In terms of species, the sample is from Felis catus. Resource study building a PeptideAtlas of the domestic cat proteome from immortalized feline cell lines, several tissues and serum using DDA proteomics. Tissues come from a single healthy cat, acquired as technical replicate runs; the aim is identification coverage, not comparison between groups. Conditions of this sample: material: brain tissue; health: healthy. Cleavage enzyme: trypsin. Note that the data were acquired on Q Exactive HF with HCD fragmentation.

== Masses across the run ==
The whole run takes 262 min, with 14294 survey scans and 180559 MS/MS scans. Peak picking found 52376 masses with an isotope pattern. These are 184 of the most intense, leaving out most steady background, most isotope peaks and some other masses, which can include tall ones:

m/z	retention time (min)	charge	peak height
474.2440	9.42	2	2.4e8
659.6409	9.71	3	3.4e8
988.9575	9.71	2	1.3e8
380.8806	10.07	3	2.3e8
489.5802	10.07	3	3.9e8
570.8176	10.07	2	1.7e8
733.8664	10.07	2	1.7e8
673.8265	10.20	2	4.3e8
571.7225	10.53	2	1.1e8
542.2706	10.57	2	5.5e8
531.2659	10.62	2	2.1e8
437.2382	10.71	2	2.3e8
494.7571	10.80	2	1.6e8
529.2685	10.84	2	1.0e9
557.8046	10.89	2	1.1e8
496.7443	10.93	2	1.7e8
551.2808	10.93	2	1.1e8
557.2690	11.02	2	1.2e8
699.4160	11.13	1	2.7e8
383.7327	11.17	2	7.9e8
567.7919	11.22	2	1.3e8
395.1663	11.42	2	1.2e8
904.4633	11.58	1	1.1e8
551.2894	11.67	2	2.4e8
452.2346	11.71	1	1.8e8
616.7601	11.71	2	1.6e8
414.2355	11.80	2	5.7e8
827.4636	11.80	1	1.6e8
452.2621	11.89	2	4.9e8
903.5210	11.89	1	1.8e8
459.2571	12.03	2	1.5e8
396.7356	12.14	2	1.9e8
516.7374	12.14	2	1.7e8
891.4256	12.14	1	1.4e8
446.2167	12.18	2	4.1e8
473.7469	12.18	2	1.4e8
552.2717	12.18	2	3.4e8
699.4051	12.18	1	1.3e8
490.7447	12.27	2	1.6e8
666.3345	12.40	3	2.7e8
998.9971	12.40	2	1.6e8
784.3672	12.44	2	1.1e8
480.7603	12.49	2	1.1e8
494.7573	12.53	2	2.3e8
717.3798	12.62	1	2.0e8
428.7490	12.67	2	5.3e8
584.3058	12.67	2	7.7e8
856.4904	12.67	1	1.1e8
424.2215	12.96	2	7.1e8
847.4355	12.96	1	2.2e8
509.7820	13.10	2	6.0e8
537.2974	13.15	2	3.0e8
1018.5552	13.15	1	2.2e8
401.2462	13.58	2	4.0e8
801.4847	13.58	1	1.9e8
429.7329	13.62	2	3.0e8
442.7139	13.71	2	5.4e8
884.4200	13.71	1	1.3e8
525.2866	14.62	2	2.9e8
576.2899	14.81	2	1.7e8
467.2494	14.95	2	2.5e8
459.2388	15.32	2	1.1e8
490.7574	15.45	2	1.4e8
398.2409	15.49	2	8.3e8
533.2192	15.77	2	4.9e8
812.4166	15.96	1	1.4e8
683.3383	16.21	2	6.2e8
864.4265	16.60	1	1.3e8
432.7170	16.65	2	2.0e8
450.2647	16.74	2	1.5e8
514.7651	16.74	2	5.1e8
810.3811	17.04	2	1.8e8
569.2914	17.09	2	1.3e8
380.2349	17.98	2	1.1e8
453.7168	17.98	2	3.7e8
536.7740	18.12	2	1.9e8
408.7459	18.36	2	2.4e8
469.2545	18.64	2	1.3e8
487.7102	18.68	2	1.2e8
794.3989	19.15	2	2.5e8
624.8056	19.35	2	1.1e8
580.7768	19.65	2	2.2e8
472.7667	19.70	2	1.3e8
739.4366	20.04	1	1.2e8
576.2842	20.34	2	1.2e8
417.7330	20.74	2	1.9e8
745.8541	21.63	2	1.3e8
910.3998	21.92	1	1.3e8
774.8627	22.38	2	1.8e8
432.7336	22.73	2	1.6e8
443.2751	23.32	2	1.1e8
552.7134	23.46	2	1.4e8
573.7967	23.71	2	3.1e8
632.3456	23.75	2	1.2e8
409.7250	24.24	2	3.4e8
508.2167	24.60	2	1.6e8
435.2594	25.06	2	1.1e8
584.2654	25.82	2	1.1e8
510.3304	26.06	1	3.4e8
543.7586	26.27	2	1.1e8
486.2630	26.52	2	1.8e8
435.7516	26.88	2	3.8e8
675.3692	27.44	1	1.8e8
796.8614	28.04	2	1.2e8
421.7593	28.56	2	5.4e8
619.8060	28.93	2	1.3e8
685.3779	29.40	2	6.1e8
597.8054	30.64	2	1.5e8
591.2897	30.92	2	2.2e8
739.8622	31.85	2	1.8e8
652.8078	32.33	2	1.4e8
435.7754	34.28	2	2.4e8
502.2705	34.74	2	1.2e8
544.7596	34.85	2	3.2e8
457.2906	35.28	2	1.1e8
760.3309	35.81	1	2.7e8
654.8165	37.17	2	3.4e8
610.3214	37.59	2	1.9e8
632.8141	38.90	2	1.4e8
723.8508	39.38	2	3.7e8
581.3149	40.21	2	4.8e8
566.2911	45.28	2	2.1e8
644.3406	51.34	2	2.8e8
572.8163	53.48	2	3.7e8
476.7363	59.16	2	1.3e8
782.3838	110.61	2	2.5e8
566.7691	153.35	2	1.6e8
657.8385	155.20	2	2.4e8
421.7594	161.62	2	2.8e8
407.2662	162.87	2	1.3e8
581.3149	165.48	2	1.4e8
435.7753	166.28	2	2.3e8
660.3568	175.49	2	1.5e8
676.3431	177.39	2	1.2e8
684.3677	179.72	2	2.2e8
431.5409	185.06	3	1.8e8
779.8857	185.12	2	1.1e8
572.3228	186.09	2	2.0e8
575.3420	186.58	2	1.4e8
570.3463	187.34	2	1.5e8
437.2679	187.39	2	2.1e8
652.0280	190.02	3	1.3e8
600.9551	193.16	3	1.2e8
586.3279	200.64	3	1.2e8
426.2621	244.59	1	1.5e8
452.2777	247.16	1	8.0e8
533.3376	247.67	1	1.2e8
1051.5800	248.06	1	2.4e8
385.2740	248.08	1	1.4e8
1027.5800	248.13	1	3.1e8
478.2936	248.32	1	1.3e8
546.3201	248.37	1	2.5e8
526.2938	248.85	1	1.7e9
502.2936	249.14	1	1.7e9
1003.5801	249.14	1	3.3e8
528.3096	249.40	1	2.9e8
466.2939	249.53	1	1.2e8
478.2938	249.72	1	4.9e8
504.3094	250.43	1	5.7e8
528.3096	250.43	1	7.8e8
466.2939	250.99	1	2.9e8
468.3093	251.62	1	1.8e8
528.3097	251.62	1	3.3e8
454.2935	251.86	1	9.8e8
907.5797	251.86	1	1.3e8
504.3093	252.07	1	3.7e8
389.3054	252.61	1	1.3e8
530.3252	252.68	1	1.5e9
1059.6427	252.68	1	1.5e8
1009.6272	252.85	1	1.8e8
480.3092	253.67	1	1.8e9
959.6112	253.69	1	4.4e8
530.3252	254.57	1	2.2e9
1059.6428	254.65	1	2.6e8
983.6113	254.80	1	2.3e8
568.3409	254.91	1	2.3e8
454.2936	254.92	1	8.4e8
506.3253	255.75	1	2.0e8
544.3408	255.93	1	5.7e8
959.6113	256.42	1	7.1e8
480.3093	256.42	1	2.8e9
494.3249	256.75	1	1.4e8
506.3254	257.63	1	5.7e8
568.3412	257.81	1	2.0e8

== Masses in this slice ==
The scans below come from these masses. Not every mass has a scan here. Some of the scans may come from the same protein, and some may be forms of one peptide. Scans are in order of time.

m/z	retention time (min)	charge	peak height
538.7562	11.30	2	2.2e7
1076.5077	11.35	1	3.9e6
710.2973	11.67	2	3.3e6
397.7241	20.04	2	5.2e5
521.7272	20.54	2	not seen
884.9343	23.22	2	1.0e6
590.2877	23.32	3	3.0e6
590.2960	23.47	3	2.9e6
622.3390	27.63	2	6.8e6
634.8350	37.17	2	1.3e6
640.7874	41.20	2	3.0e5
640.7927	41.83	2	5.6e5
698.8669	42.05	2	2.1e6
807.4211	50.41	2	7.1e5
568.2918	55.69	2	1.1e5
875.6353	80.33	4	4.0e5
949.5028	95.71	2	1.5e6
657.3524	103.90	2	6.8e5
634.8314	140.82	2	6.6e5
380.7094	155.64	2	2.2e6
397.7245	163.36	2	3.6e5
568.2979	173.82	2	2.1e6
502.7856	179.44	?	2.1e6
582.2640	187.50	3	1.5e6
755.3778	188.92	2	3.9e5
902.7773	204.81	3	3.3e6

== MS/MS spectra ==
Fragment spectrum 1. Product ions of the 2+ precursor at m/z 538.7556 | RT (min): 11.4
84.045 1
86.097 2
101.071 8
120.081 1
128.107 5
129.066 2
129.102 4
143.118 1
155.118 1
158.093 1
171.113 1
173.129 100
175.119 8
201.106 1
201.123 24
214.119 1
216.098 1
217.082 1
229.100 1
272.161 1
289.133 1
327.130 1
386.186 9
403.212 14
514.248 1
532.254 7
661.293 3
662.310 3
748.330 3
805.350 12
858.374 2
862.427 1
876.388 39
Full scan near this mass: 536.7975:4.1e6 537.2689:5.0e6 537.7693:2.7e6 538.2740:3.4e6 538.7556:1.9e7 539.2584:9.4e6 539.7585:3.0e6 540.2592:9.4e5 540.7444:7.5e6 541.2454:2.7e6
Fragment matches: y1 (175.12), y3 (403.21), y4 (532.25), y5 (661.29), y6 (748.33), y7 (805.35), y8 (876.39), b2 (201.12), b3 (272.16), y1-NH3 (158.09), y2-NH3 (289.13), y3-NH3 (386.19), y4-H2O (514.25), y8-H2O (858.37), a2 (173.13), int AG-CO (101.07), int AG (129.07), int VA-CO (143.12), int VA (171.11), int PM-CO (201.11), int AGS (216.10), int SE (217.08), int PM (229.10), E-H2O immonium (84.05)
ID: TVAGSEEPMR
Posterior probability: 99%
Could also be: none in contention

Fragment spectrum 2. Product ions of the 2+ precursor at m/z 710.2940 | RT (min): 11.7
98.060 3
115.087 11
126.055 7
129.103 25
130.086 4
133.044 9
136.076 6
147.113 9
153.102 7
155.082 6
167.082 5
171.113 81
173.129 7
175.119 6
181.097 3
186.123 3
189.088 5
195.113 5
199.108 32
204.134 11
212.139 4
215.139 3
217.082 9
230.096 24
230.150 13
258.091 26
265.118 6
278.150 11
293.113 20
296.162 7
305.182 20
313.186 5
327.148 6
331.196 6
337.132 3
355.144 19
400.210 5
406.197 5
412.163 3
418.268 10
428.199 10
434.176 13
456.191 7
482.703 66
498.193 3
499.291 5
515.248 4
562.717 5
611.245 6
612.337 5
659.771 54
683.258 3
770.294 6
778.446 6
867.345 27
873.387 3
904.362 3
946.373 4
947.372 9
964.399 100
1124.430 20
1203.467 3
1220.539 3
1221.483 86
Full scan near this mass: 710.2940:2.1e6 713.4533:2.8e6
Fragment matches: y1 (175.12), y5 (683.26), y6 (770.29), y7 (867.35), y7^2+ (434.18), y8 (964.40), y8^2+ (482.70), y9 (1124.43), y9^2+ (562.72), y10 (1221.48), y10^2+ (611.25), y11^2+ (659.77), b2 (199.11), b3 (296.16), b4 (456.19), y8-NH3 (947.37), y10-H2O (1203.47), b2-H2O (181.10), b3-H2O (278.15), a2 (171.11), a4 (428.20), int PP (195.11), int PC[+57.0215]-CO (230.10), int PC[+57.0215] (258.09), int PPC[+57.0215] (355.14), C(cam) immonium (133.04)
ID: TPPC[+57.0215]PPSC[+57.0215]SC[+57.0215]TR
Posterior probability: 99%
Could also be: none in contention

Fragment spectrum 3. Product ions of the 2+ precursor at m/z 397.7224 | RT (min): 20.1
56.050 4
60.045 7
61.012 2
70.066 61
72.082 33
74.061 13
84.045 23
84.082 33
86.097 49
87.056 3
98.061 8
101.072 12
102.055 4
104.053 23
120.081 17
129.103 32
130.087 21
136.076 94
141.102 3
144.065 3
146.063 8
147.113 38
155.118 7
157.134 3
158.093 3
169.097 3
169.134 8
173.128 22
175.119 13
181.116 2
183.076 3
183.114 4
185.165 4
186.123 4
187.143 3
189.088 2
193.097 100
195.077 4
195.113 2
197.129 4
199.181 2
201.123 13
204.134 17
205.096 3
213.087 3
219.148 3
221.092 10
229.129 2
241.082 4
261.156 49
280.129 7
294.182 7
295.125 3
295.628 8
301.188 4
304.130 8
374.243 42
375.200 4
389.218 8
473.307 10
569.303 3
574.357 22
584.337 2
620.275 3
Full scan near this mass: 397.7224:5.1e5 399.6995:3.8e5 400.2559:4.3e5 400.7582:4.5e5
Fragment matches: y1 (147.11), y2 (204.13), y3 (261.16), y4 (374.24), y5 (473.31), y6 (574.36), b2 (221.09), y1-H2O (129.10), y1-NH3 (130.09), y2-H2O (186.12), b3-H2O (304.13), a2 (193.10), int TV-CO (173.13), int TV-H2O (183.11), int TV (201.12), V immonium (72.08), T immonium (74.06), K-NH3 immonium (84.08), L/I immonium (86.10), Y immonium (136.08)
ID: GYTVLGGK
Posterior probability: 99%
Could also be: none in contention

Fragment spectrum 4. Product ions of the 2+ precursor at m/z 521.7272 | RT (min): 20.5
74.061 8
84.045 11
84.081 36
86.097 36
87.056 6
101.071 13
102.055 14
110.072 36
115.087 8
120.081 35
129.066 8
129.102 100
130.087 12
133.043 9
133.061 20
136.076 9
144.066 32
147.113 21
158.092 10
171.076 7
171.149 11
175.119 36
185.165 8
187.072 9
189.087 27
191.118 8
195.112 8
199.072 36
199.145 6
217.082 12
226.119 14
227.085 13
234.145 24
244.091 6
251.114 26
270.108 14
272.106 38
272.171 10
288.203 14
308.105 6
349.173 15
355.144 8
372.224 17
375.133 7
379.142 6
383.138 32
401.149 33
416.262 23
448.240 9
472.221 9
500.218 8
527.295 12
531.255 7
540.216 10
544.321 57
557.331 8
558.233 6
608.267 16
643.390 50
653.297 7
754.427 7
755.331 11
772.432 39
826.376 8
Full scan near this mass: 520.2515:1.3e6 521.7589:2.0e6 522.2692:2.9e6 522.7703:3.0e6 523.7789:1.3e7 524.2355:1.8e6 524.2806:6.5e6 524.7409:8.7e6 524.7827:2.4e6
Fragment matches: y1 (147.11), y2 (234.15), y3 (349.17), y4 (448.24), y5 (608.27), y6 (755.33), y7 (826.38), b2 (217.08), y1-H2O (129.10), y1-NH3 (130.09), b2-H2O (199.07), b3-H2O (270.11), a2 (189.09), int C[+57.0215]VD (375.13), int AFC[+57.0215] (379.14), T immonium (74.06), K-NH3 immonium (84.08), F immonium (120.08), C(cam) immonium (133.04)
ID: DTAFC[+57.0215]VDSK
Posterior probability: 99%
Could also be: none in contention

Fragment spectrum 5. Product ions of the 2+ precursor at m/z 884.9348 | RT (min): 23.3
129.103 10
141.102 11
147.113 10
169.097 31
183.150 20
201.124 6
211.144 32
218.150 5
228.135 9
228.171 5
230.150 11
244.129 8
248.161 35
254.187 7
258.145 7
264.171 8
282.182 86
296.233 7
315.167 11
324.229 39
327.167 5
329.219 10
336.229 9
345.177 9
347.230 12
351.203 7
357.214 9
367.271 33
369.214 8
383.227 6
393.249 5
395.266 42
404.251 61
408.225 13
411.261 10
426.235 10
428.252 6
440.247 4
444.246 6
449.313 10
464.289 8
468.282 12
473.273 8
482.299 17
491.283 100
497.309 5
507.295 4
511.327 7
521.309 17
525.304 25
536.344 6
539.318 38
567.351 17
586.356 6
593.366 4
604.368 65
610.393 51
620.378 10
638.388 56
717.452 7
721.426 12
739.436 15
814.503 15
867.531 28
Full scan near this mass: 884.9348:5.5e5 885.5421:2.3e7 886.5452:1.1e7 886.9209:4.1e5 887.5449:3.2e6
Fragment matches: y1 (147.11), y2 (218.15), y4 (444.25), b3 (228.14), y1-H2O (129.10), y2-NH3 (201.12), y4-H2O (426.24)
ID: GAVAEDGEEPKIEPEAK
Posterior probability: 60%
Could also be: none in contention

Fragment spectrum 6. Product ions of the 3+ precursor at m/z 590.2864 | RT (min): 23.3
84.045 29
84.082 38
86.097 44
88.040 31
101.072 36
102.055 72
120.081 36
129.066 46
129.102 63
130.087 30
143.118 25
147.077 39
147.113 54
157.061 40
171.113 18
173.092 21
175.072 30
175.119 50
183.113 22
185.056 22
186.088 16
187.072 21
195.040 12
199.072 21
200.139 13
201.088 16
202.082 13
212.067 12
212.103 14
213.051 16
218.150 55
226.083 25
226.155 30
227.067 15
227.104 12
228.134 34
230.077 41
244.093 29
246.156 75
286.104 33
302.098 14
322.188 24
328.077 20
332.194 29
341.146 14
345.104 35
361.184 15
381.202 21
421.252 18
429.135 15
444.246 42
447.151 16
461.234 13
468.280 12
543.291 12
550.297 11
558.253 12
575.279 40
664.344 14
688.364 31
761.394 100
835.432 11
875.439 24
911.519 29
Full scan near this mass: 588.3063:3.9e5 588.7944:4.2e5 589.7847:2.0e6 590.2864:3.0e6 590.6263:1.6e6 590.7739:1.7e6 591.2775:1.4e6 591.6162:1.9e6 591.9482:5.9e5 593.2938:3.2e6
Fragment matches: y1 (147.11), y2 (218.15), y4 (444.25), y8 (911.52), b2 (129.07), b3 (228.13), y1-H2O (129.10), y1-NH3 (130.09), a2 (101.07), a3 (200.14), int EDG (302.10), int EPKI (468.28), E-H2O immonium (84.05), K-NH3 immonium (84.08), L/I immonium (86.10), D immonium (88.04), E immonium (102.06)
ID: GAVAEDGEEPKIEPEAK
Posterior probability: 90%
Could also be: none in contention
Probably mixed in: DNDFLNEGQK (2+, m/z 590.28): b2 (230.08), y3 (332.19), b3 (345.10), y4 (461.23), y5 (575.28), y6 (688.36), y7 (835.43)

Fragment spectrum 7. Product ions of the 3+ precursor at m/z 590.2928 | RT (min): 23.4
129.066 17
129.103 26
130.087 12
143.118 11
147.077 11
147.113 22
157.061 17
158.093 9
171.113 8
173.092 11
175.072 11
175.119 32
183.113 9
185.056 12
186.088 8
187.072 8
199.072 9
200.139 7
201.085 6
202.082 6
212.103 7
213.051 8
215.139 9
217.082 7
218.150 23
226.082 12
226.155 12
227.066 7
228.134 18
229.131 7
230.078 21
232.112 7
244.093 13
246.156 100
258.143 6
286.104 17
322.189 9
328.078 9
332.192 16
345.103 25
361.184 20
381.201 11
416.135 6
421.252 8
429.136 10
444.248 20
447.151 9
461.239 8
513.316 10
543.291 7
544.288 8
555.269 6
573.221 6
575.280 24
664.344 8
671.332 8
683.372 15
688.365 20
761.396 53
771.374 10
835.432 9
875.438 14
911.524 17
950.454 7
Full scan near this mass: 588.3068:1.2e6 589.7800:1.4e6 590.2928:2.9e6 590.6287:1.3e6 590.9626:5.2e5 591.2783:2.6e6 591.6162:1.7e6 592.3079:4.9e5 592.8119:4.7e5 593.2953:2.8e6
The same precursor as scan 6 and at about the same time. The peaks in common include scan 6's b2, b3, y1, y2, y4 and y8.
Fragment matches: y1 (147.11), y2 (218.15), y4 (444.25), y8 (911.52), y12^2+ (671.33), y14^2+ (771.37), b2 (129.07), b3 (228.13), y1-H2O (129.10), y1-NH3 (130.09), a3 (200.14)
ID: GAVAEDGEEPKIEPEAK
Posterior probability: 90%
Could also be: none in contention
Probably mixed in: DNDFLNEGQK (2+, m/z 590.28): b2 (230.08), y3 (332.19), b3 (345.10), y4 (461.24), y5 (575.28), y6 (688.37), y7 (835.43)

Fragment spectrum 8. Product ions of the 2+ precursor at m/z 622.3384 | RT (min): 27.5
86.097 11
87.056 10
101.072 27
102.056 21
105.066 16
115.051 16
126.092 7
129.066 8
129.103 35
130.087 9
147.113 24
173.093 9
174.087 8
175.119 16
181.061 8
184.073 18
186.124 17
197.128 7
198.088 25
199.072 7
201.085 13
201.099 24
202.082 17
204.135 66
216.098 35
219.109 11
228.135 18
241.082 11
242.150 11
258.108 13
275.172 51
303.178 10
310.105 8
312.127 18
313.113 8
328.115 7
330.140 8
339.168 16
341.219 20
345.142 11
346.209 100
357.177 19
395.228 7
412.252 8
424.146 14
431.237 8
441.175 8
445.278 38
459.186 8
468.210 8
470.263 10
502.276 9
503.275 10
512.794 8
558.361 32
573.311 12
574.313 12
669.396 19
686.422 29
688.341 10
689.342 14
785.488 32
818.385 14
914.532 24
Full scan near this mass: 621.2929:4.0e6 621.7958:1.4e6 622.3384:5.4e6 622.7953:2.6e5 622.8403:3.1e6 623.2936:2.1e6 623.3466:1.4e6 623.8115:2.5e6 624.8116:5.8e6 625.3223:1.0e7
Fragment matches: y1 (147.11), y2 (204.14), y3 (275.17), y4 (346.21), y5 (445.28), y6 (558.36), y7 (686.42), y8 (785.49), y9 (914.53), b2 (115.05), b3 (202.08), b4 (330.14), b5 (459.19), y1-H2O (129.10), y1-NH3 (130.09), y2-H2O (186.12), y7-NH3 (669.40), y10-H2O^2+ (512.79), b3-H2O (184.07), b4-H2O (312.13), b4-NH3 (313.11), b5-H2O (441.18), a2 (87.06), a3 (174.09), int AG (129.07), int SQ-H2O (198.09), int SQ (216.10), int VQ (228.14), int QL (242.15), int QE (258.11), int QEV-H2O (339.17), int VQL (341.22), int SQE (345.14), int QEV (357.18), int EVQL (470.26), L/I immonium (86.10), Q immonium (101.07), E immonium (102.06)
ID: GGSQEVQLVAAGK
Posterior probability: 99%
Could also be: none in contention

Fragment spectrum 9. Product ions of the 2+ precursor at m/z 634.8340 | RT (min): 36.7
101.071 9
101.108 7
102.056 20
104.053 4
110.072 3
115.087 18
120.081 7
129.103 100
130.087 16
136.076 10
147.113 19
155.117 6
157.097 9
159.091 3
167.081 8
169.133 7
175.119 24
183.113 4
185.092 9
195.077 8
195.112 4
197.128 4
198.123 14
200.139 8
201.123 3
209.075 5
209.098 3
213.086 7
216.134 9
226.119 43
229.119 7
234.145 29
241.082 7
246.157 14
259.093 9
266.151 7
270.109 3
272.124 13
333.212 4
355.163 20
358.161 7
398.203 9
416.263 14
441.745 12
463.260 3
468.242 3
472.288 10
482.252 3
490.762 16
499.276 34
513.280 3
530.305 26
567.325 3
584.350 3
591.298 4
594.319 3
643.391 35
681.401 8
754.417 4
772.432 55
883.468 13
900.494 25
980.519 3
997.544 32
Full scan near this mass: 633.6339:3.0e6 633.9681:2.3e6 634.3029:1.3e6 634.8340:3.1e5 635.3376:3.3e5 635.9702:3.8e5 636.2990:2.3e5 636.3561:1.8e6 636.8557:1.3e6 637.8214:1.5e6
Fragment matches: y1 (175.12), y2 (246.16), y4 (416.26), y5 (530.31), y6 (643.39), y7 (772.43), y8 (900.49), y9 (997.54), y9^2+ (499.28), b2 (157.10), b3 (272.12), y5-NH3 (513.28), y7-H2O (754.42), y8-NH3 (883.47), y8-H2O^2+ (441.75), y9-NH3 (980.52), y9-NH3^2+ (490.76), a2 (129.10), int DP-CO (185.09), int PQ-CO (198.12), int DP (213.09), int PQ (226.12), int GDP (270.11), int PQE (355.16), Q immonium (101.07), E immonium (102.06)
ID: VGDPQELNGIAR
Posterior probability: 99%
Could also be: none in contention

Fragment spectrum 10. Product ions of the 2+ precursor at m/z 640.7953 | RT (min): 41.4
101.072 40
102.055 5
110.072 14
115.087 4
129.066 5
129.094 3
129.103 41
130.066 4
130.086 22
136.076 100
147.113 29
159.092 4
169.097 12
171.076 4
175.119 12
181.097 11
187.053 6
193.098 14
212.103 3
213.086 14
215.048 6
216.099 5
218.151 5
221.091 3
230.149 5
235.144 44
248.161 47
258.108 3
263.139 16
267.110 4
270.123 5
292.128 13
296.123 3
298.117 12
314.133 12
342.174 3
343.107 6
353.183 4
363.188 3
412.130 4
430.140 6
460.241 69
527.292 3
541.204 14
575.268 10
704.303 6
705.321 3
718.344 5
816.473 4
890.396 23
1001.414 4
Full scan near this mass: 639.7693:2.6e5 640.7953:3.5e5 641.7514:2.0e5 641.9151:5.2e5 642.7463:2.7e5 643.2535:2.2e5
Fragment matches: y1 (147.11), y2 (248.16), y3 (363.19), y4 (460.24), y5 (575.27), y6 (704.30), y7 (890.40), b2 (263.14), y1-H2O (129.10), y1-NH3 (130.09), y2-H2O (230.15), y8-NH3 (1001.41), a2 (235.14), int DP (213.09), int YQ (292.13), int PDT-H2O (296.12), int PDT (314.13), Q immonium (101.07), E immonium (102.06), Y immonium (136.08), W immonium (159.09)
ID: VYQWEDPDTK
Posterior probability: 99%
Could also be: none in contention

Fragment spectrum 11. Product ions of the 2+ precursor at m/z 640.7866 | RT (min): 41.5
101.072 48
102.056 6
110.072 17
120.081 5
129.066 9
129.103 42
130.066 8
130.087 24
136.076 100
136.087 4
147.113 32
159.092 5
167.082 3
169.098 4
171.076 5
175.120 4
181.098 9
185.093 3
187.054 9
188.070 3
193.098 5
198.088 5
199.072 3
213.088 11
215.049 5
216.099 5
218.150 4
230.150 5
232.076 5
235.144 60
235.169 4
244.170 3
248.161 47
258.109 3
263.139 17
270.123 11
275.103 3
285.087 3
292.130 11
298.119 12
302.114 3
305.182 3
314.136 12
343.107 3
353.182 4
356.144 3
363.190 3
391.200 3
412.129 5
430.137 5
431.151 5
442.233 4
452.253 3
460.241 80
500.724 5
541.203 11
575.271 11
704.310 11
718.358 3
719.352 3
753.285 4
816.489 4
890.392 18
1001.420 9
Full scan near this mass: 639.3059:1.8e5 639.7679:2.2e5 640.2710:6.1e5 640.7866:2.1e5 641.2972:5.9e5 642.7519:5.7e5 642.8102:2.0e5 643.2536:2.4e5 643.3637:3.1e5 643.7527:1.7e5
Same precursor as scan 10 and at about the same time. Recurring here: scan 10's b2, y1, y2, y3, y4, y5, y6 and y7.
Fragment matches: y1 (147.11), y2 (248.16), y3 (363.19), y4 (460.24), y5 (575.27), y6 (704.31), y7 (890.39), b2 (263.14), b3 (391.20), y1-H2O (129.10), y1-NH3 (130.09), y2-H2O (230.15), y4-H2O (442.23), y8-NH3 (1001.42), y8-H2O^2+ (500.72), a2 (235.14), int DP-CO (185.09), int DP (213.09), int YQ (292.13), int PDT (314.14), Q immonium (101.07), E immonium (102.06), Y immonium (136.08), W immonium (159.09)
ID: VYQWEDPDTK
Posterior probability: 90%
Could also be: none in contention

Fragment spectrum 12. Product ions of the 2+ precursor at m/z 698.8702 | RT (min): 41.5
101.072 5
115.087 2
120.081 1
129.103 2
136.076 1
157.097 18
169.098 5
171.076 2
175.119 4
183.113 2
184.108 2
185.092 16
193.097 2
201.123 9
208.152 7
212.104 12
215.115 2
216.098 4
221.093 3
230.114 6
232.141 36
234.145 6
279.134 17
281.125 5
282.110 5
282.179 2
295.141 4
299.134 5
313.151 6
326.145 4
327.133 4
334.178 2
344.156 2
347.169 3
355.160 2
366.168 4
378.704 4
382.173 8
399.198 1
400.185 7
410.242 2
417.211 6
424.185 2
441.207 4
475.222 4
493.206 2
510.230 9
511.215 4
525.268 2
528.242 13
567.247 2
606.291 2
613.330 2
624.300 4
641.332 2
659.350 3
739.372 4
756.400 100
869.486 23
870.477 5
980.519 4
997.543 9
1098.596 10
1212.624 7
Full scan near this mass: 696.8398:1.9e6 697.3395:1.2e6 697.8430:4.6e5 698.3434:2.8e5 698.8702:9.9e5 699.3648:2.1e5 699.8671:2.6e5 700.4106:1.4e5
Fragment matches: y1 (175.12), y2 (232.14), y3 (347.17), y4 (475.22), y6 (659.35), y7 (756.40), y7^2+ (378.70), y8 (869.49), b2 (185.09), b3 (299.13), b4 (400.19), y2-NH3 (215.12), y6-H2O (641.33), y7-NH3 (739.37), b3-H2O (281.13), b3-NH3 (282.11), b4-H2O (382.17), a2 (157.10), int PA (169.10), int PN-CO (184.11), int PN (212.10), int NT (216.10), int IPA (282.18), int PNT-H2O (295.14), int PNT (313.15), int PALQ (410.24), int PALQD (525.27), Q immonium (101.07)
ID: SPNTKIPALQDGR
Posterior probability: 90%
Could also be: none in contention

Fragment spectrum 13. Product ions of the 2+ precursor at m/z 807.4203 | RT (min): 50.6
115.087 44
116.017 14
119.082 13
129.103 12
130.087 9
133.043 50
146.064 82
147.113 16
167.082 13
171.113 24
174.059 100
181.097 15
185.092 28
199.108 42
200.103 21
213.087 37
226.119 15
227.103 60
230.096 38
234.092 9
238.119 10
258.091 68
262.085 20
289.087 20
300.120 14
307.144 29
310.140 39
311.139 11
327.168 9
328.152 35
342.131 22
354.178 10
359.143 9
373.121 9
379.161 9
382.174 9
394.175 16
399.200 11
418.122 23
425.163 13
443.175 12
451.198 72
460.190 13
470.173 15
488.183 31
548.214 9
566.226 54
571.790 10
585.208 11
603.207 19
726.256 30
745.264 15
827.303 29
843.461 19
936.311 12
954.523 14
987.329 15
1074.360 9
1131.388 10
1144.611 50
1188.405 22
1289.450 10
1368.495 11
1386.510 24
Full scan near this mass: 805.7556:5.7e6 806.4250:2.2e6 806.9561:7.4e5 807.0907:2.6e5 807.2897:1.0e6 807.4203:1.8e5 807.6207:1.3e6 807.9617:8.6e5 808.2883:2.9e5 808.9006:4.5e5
Fragment matches: y11 (1144.61), b2 (200.10), b4 (399.20), b3-NH3 (311.14), b4-NH3 (382.17)
ID: AQQAAPQGAAPTIFSR
Posterior probability: 60%
Could also be: none in contention

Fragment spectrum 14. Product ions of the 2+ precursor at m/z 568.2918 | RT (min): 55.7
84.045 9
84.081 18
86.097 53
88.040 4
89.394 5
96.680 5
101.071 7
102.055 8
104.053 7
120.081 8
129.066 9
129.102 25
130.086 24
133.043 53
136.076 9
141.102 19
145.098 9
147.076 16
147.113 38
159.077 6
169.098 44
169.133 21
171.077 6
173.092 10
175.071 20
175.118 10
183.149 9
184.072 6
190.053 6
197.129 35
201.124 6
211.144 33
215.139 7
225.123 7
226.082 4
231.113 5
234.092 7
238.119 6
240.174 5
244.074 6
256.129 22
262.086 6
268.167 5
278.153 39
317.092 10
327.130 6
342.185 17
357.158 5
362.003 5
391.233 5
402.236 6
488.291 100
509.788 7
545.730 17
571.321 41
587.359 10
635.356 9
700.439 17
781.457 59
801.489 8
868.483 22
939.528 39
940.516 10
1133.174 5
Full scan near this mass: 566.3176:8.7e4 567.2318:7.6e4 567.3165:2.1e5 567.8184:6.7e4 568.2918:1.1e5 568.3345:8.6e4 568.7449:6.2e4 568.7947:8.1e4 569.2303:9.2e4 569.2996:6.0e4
Fragment matches: y1 (147.11), y2 (278.15), y3 (391.23), y4 (488.29), y5 (587.36), y6 (700.44), y7 (801.49), b2 (175.07), y1-H2O (129.10), y1-NH3 (130.09), b3-H2O (317.09), a2 (147.08), int PLM (342.19), K-NH3 immonium (84.08), L/I immonium (86.10), M immonium (104.05), C(cam) immonium (133.04)
ID: SSC[+57.0215]TIVPLMK
Posterior probability: 99%
Could also be: none in contention

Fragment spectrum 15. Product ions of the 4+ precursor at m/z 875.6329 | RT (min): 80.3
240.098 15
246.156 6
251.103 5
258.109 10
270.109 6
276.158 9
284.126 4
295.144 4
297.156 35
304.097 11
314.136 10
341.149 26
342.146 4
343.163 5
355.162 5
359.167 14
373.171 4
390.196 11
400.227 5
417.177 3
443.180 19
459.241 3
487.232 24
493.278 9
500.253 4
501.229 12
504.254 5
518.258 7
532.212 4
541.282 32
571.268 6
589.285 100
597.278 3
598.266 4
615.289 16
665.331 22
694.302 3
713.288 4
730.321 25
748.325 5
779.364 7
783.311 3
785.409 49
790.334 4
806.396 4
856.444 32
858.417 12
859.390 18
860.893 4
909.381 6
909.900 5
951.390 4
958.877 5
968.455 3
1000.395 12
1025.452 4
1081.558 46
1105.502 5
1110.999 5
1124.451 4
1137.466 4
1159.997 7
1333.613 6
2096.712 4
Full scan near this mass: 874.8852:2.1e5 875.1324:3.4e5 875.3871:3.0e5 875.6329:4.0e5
Fragment matches: -
ID: no confident match

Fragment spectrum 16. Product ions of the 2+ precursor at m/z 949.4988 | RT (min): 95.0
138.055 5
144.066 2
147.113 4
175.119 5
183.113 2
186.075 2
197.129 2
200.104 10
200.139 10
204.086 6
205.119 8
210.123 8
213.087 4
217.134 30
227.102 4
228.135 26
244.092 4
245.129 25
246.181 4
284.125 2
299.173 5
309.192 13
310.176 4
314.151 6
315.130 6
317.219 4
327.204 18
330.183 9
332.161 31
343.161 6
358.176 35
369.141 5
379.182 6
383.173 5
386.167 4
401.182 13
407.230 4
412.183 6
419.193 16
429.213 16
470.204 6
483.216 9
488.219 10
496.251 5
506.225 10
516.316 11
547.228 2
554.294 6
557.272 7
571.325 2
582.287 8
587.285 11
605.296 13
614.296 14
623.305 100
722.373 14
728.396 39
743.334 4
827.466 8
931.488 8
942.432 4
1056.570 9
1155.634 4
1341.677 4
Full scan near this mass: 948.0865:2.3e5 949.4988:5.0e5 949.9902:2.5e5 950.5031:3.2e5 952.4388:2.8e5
Fragment matches: y1 (147.11), y2 (246.18), y3 (317.22), y5 (516.32), y7 (728.40), y8 (827.47), y10 (1056.57), y11 (1155.63), b3 (358.18), b4 (429.21), b5 (557.27), b6 (614.30), b7 (743.33), b4-NH3 (412.18), a3 (330.18), int PDA (284.13), int VAQ (299.17), int QGE (315.13), int AQGE (386.17), int PDAQA (483.22), int PDAQAV (582.29)
ID: [-17.0265]-QFVAQGEVTQVPDAQAVK
Posterior probability: 99%
Could also be: none in contention

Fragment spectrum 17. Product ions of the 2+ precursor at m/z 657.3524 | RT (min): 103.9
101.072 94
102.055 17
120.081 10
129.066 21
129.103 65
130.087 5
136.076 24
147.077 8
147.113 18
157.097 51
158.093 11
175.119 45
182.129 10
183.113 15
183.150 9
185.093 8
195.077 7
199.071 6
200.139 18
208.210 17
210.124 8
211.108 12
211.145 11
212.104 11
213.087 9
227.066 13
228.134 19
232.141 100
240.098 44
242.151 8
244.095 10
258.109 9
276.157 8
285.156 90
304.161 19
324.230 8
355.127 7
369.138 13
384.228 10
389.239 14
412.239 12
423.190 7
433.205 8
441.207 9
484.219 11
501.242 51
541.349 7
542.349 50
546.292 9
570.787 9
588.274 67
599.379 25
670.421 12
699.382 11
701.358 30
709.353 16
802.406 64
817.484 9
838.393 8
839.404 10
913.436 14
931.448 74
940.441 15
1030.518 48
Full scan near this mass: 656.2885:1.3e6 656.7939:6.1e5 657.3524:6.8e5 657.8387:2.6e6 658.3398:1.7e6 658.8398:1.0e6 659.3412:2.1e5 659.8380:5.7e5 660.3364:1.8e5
Fragment matches: y1 (147.11), y2 (276.16), y3 (389.24), y5 (599.38), y6 (670.42), y7 (817.48), b2 (240.10), b3 (369.14), y1-H2O (129.10), y1-NH3 (130.09), a2 (212.10), Q immonium (101.07), E immonium (102.06), F immonium (120.08)
ID: [-17.0265]-QQEQFAPILEK
Posterior probability: 90%
Could also be: none in contention
Probably mixed in: GVQVETISPGDGR (2+, m/z 657.84): b2 (157.10), y1 (175.12), y2 (232.14), b3 (285.16), b4 (384.23), y5 (501.24), y6 (588.27), y7 (701.36), y8 (802.41), y9 (931.45), y10 (1030.52)

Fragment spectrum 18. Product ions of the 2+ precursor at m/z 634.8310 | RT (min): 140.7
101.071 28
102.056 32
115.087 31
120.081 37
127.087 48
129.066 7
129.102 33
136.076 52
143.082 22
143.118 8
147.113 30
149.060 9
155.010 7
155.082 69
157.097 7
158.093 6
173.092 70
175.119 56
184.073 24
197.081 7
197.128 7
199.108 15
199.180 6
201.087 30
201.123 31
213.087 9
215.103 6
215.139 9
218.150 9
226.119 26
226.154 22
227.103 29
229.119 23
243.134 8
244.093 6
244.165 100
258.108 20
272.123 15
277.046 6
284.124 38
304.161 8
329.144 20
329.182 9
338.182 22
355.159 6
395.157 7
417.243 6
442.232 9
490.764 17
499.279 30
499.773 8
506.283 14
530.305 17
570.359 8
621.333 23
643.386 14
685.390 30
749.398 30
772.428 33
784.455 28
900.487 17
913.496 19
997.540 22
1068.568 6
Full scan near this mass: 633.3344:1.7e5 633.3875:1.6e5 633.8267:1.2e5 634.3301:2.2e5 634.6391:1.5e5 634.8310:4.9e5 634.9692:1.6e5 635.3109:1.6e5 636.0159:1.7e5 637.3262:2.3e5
Same precursor as scan 9, but 104 min later. The peaks in common include scan 9's b3, y1, y5, y6, y7, y8, y9 and y9^2+.
Fragment matches: y1 (175.12), y5 (530.31), y6 (643.39), y7 (772.43), y8 (900.49), y9 (997.54), y9^2+ (499.28), b2 (157.10), b3 (272.12), y1-NH3 (158.09), y8-NH3^2+ (442.23), y9-NH3^2+ (490.76), a2 (129.10), Q immonium (101.07), E immonium (102.06)
ID: VGDPQELNGIAR
Posterior probability: 99%
Could also be: none in contention
Probably mixed in: AEGPEVDVNLPK (2+, m/z 634.32): y1 (147.11), b2 (201.09), y2 (244.17), b3 (258.11), b4 (355.16), y5 (570.36), y6 (685.39), y7 (784.46), y8 (913.50)

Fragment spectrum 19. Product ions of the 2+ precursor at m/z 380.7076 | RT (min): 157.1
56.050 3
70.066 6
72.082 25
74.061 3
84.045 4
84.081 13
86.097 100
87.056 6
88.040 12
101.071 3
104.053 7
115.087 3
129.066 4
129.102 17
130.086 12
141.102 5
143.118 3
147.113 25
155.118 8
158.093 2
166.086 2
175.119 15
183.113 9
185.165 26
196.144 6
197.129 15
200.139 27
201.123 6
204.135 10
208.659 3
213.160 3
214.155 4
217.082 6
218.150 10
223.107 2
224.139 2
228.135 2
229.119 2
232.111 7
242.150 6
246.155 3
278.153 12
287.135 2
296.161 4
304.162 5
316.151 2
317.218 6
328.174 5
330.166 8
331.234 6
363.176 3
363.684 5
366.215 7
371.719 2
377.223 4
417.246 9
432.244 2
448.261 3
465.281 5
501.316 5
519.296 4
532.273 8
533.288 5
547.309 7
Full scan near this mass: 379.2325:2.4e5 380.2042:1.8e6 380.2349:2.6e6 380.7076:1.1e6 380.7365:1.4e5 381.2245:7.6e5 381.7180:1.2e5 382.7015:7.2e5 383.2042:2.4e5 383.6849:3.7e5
Fragment matches: y1 (147.11), y2 (204.14), y3 (317.22), y4 (432.24), y5 (533.29), b2 (228.14), y1-H2O (129.10), y1-NH3 (130.09), a1 (87.06), a2 (200.14), int LTD (330.17), T immonium (74.06), K-NH3 immonium (84.08), L/I immonium (86.10), D immonium (88.04)
ID: NLTDLGK
Posterior probability: 90%
Could also be: none in contention

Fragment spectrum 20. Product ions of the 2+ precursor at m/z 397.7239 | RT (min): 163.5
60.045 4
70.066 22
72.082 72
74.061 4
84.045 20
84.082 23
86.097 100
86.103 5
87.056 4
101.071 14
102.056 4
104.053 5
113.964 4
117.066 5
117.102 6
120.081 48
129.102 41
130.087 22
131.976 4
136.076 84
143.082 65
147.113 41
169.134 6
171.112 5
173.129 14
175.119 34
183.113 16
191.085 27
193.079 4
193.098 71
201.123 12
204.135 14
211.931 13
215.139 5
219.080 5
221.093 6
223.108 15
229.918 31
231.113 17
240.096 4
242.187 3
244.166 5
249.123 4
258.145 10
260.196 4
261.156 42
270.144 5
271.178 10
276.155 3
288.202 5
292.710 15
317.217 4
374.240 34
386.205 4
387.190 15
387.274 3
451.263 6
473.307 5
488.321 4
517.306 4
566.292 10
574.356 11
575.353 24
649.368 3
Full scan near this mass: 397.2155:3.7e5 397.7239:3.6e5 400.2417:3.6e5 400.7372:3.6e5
The same precursor as scan 3, but 143 min later. Shared peaks include that scan's b2, y1, y2, y3, y4, y5 and y6.
Fragment matches: y1 (147.11), y2 (204.14), y3 (261.16), y4 (374.24), y5 (473.31), y6 (574.36), b2 (221.09), y1-H2O (129.10), y1-NH3 (130.09), a2 (193.10), int LG (171.11), int TV-CO (173.13), int TV-H2O (183.11), int TV (201.12), V immonium (72.08), T immonium (74.06), K-NH3 immonium (84.08), L/I immonium (86.10), Y immonium (136.08)
ID: GYTVLGGK
Posterior probability: 99%
Could also be: none in contention

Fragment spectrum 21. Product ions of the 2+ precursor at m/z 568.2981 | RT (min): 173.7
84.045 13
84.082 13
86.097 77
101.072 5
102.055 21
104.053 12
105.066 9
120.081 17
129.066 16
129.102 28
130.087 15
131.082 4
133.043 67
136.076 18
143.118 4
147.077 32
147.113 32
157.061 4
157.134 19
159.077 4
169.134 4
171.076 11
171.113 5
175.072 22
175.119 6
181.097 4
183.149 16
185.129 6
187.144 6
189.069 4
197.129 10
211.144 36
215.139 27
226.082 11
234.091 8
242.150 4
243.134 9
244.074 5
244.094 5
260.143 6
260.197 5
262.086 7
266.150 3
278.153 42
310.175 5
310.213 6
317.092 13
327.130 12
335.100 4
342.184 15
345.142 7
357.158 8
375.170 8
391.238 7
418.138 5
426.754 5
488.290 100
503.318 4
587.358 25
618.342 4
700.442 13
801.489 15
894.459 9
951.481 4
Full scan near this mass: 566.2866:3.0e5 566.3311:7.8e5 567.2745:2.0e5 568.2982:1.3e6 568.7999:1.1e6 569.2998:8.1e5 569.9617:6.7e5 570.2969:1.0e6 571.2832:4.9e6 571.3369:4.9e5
The same precursor as scan 14, but 118 min later. Shared peaks include scan 14's b2, y1, y2, y3, y4, y5, y6 and y7.
Fragment matches: y1 (147.11), y2 (278.15), y3 (391.24), y4 (488.29), y5 (587.36), y6 (700.44), y7 (801.49), b2 (175.07), b3 (335.10), y1-H2O (129.10), y1-NH3 (130.09), y2-H2O (260.14), b2-H2O (157.06), b3-H2O (317.09), b4-H2O (418.14), a2 (147.08), int VP-CO (169.13), int PL-CO (183.15), int TI-CO (187.14), int VP (197.13), int PL (211.14), int TI (215.14), int C[+57.0215]T-CO (234.09), int C[+57.0215]T-H2O (244.07), int C[+57.0215]T (262.09), int IVP (310.21), int PLM (342.18), int C[+57.0215]TI-H2O (357.16), int C[+57.0215]TI (375.17), K-NH3 immonium (84.08), L/I immonium (86.10), M immonium (104.05), C(cam) immonium (133.04)
ID: SSC[+57.0215]TIVPLMK
Posterior probability: 99%
Could also be: none in contention

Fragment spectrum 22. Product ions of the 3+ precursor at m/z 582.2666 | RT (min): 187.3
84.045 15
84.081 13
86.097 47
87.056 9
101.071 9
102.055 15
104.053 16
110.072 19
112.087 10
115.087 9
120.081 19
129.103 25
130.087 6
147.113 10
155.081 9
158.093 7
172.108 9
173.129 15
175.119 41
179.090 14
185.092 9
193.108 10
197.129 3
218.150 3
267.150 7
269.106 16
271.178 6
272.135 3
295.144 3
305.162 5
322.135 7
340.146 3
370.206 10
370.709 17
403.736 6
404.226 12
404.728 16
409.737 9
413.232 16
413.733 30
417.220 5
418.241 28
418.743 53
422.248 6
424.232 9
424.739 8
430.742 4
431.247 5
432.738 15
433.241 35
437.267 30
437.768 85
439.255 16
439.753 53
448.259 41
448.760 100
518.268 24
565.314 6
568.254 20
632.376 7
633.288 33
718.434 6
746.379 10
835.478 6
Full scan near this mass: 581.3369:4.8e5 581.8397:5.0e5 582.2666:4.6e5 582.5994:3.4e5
Fragment matches: y1 (175.12), y3 (417.22), y4 (518.27), y5 (633.29), y6 (746.38), b2 (269.11), b3 (340.15), b5 (568.25), y1-NH3 (158.09), y2-NH3 (272.14), b3-H2O (322.14), E-H2O immonium (84.05), L/I immonium (86.10), N immonium (87.06), Q immonium (101.07), E immonium (102.06), M immonium (104.05), H immonium (110.07), R-NH3 immonium (112.09)
ID: HMALDMGNEIDTQNR
Posterior probability: 99%
Could also be: none in contention

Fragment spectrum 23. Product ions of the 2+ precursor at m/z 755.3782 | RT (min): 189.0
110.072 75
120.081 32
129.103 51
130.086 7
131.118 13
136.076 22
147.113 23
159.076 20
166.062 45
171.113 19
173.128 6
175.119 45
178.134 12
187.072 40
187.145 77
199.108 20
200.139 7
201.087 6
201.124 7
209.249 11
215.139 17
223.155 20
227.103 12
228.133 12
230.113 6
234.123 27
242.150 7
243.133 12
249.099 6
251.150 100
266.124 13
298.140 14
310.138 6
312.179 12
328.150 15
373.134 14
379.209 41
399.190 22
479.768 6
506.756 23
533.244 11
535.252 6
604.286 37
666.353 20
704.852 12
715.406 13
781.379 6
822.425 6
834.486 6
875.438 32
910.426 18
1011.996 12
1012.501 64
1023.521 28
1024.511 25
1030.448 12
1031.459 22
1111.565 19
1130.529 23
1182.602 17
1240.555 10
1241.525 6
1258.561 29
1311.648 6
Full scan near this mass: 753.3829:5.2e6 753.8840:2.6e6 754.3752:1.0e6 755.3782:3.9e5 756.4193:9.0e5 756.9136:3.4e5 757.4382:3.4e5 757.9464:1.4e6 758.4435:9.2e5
Fragment matches: y1 (175.12), y6 (715.41), y7 (875.44), y8 (1012.50), y8^2+ (506.76), y9 (1111.57), y10 (1182.60), y11 (1311.65), y12^2+ (704.85), b2 (199.11), b3 (328.15), b4 (399.19), b3-H2O (310.14), a2 (171.11), int PEA (298.14), H immonium (110.07)
ID: TPEAVHC[+57.0215]LLEQGR
Posterior probability: 99%
Could also be: none in contention
Probably mixed in: DAEGILEDLQSYR (2+, m/z 754.86): b2 (187.07), b4 (373.13), y5 (666.35), y6 (781.38), y7 (910.43)

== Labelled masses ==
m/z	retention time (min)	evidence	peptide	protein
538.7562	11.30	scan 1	TVAGSEEPMR	OPALIN
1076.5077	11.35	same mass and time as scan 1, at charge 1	TVAGSEEPMR	OPALIN
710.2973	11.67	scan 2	TPPC[+57.0215]PPSC[+57.0215]SC[+57.0215]TR	TBC1D14
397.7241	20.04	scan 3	GYTVLGGK	FASN
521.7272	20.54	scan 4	DTAFC[+57.0215]VDSK	TBC1D14
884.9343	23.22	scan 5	GAVAEDGEEPKIEPEAK (uncertain)	APEX1, if the peptide is right
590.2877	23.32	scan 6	GAVAEDGEEPKIEPEAK	APEX1
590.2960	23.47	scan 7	GAVAEDGEEPKIEPEAK	APEX1
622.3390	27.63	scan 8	GGSQEVQLVAAGK	FASN
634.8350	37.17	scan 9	VGDPQELNGIAR	FASN
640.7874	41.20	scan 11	VYQWEDPDTK	FASN
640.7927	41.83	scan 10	VYQWEDPDTK	FASN
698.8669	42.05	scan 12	SPNTKIPALQDGR	FASN
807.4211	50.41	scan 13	AQQAAPQGAAPTIFSR (uncertain)	SPAG8, if the peptide is right
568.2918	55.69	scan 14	SSC[+57.0215]TIVPLMK	FASN
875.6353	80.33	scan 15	unknown	-
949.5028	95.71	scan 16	[-17.0265]-QFVAQGEVTQVPDAQAVK	TBC1D14
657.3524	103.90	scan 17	[-17.0265]-QQEQFAPILEK	FASN
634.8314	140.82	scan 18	VGDPQELNGIAR	FASN
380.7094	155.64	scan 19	NLTDLGK	SNAP25
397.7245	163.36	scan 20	GYTVLGGK	FASN
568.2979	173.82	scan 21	SSC[+57.0215]TIVPLMK	FASN
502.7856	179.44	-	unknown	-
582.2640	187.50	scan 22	HMALDMGNEIDTQNR	SNAP25
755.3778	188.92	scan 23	TPEAVHC[+57.0215]LLEQGR	FASN
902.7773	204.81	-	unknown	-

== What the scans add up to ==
- Scans 2, 4 and 16: 3 peptides of LRRCT domain-containing protein (TBC1D14, A0ABI7XZU7). These scans cover residues 298-318 and 672-689 of its 810 residues.
- Scans 3, 8, 9, 10, 11, 12, 14, 17, 18, 20, 21 and 23: 8 peptides of Fatty acid synthase (FASN, A0ABI7YDG3). These scans cover residues 452-463, 514-526, 583-595, 622-642, 930-939, 1112-1121 and 1261-1271 of its 2668 residues.
- Scans 19 and 22: 2 peptides of Multifunctional fusion protein (SNAP25, A0ABI7XS75). These scans cover residues 77-83 and 190-204 of its 234 residues.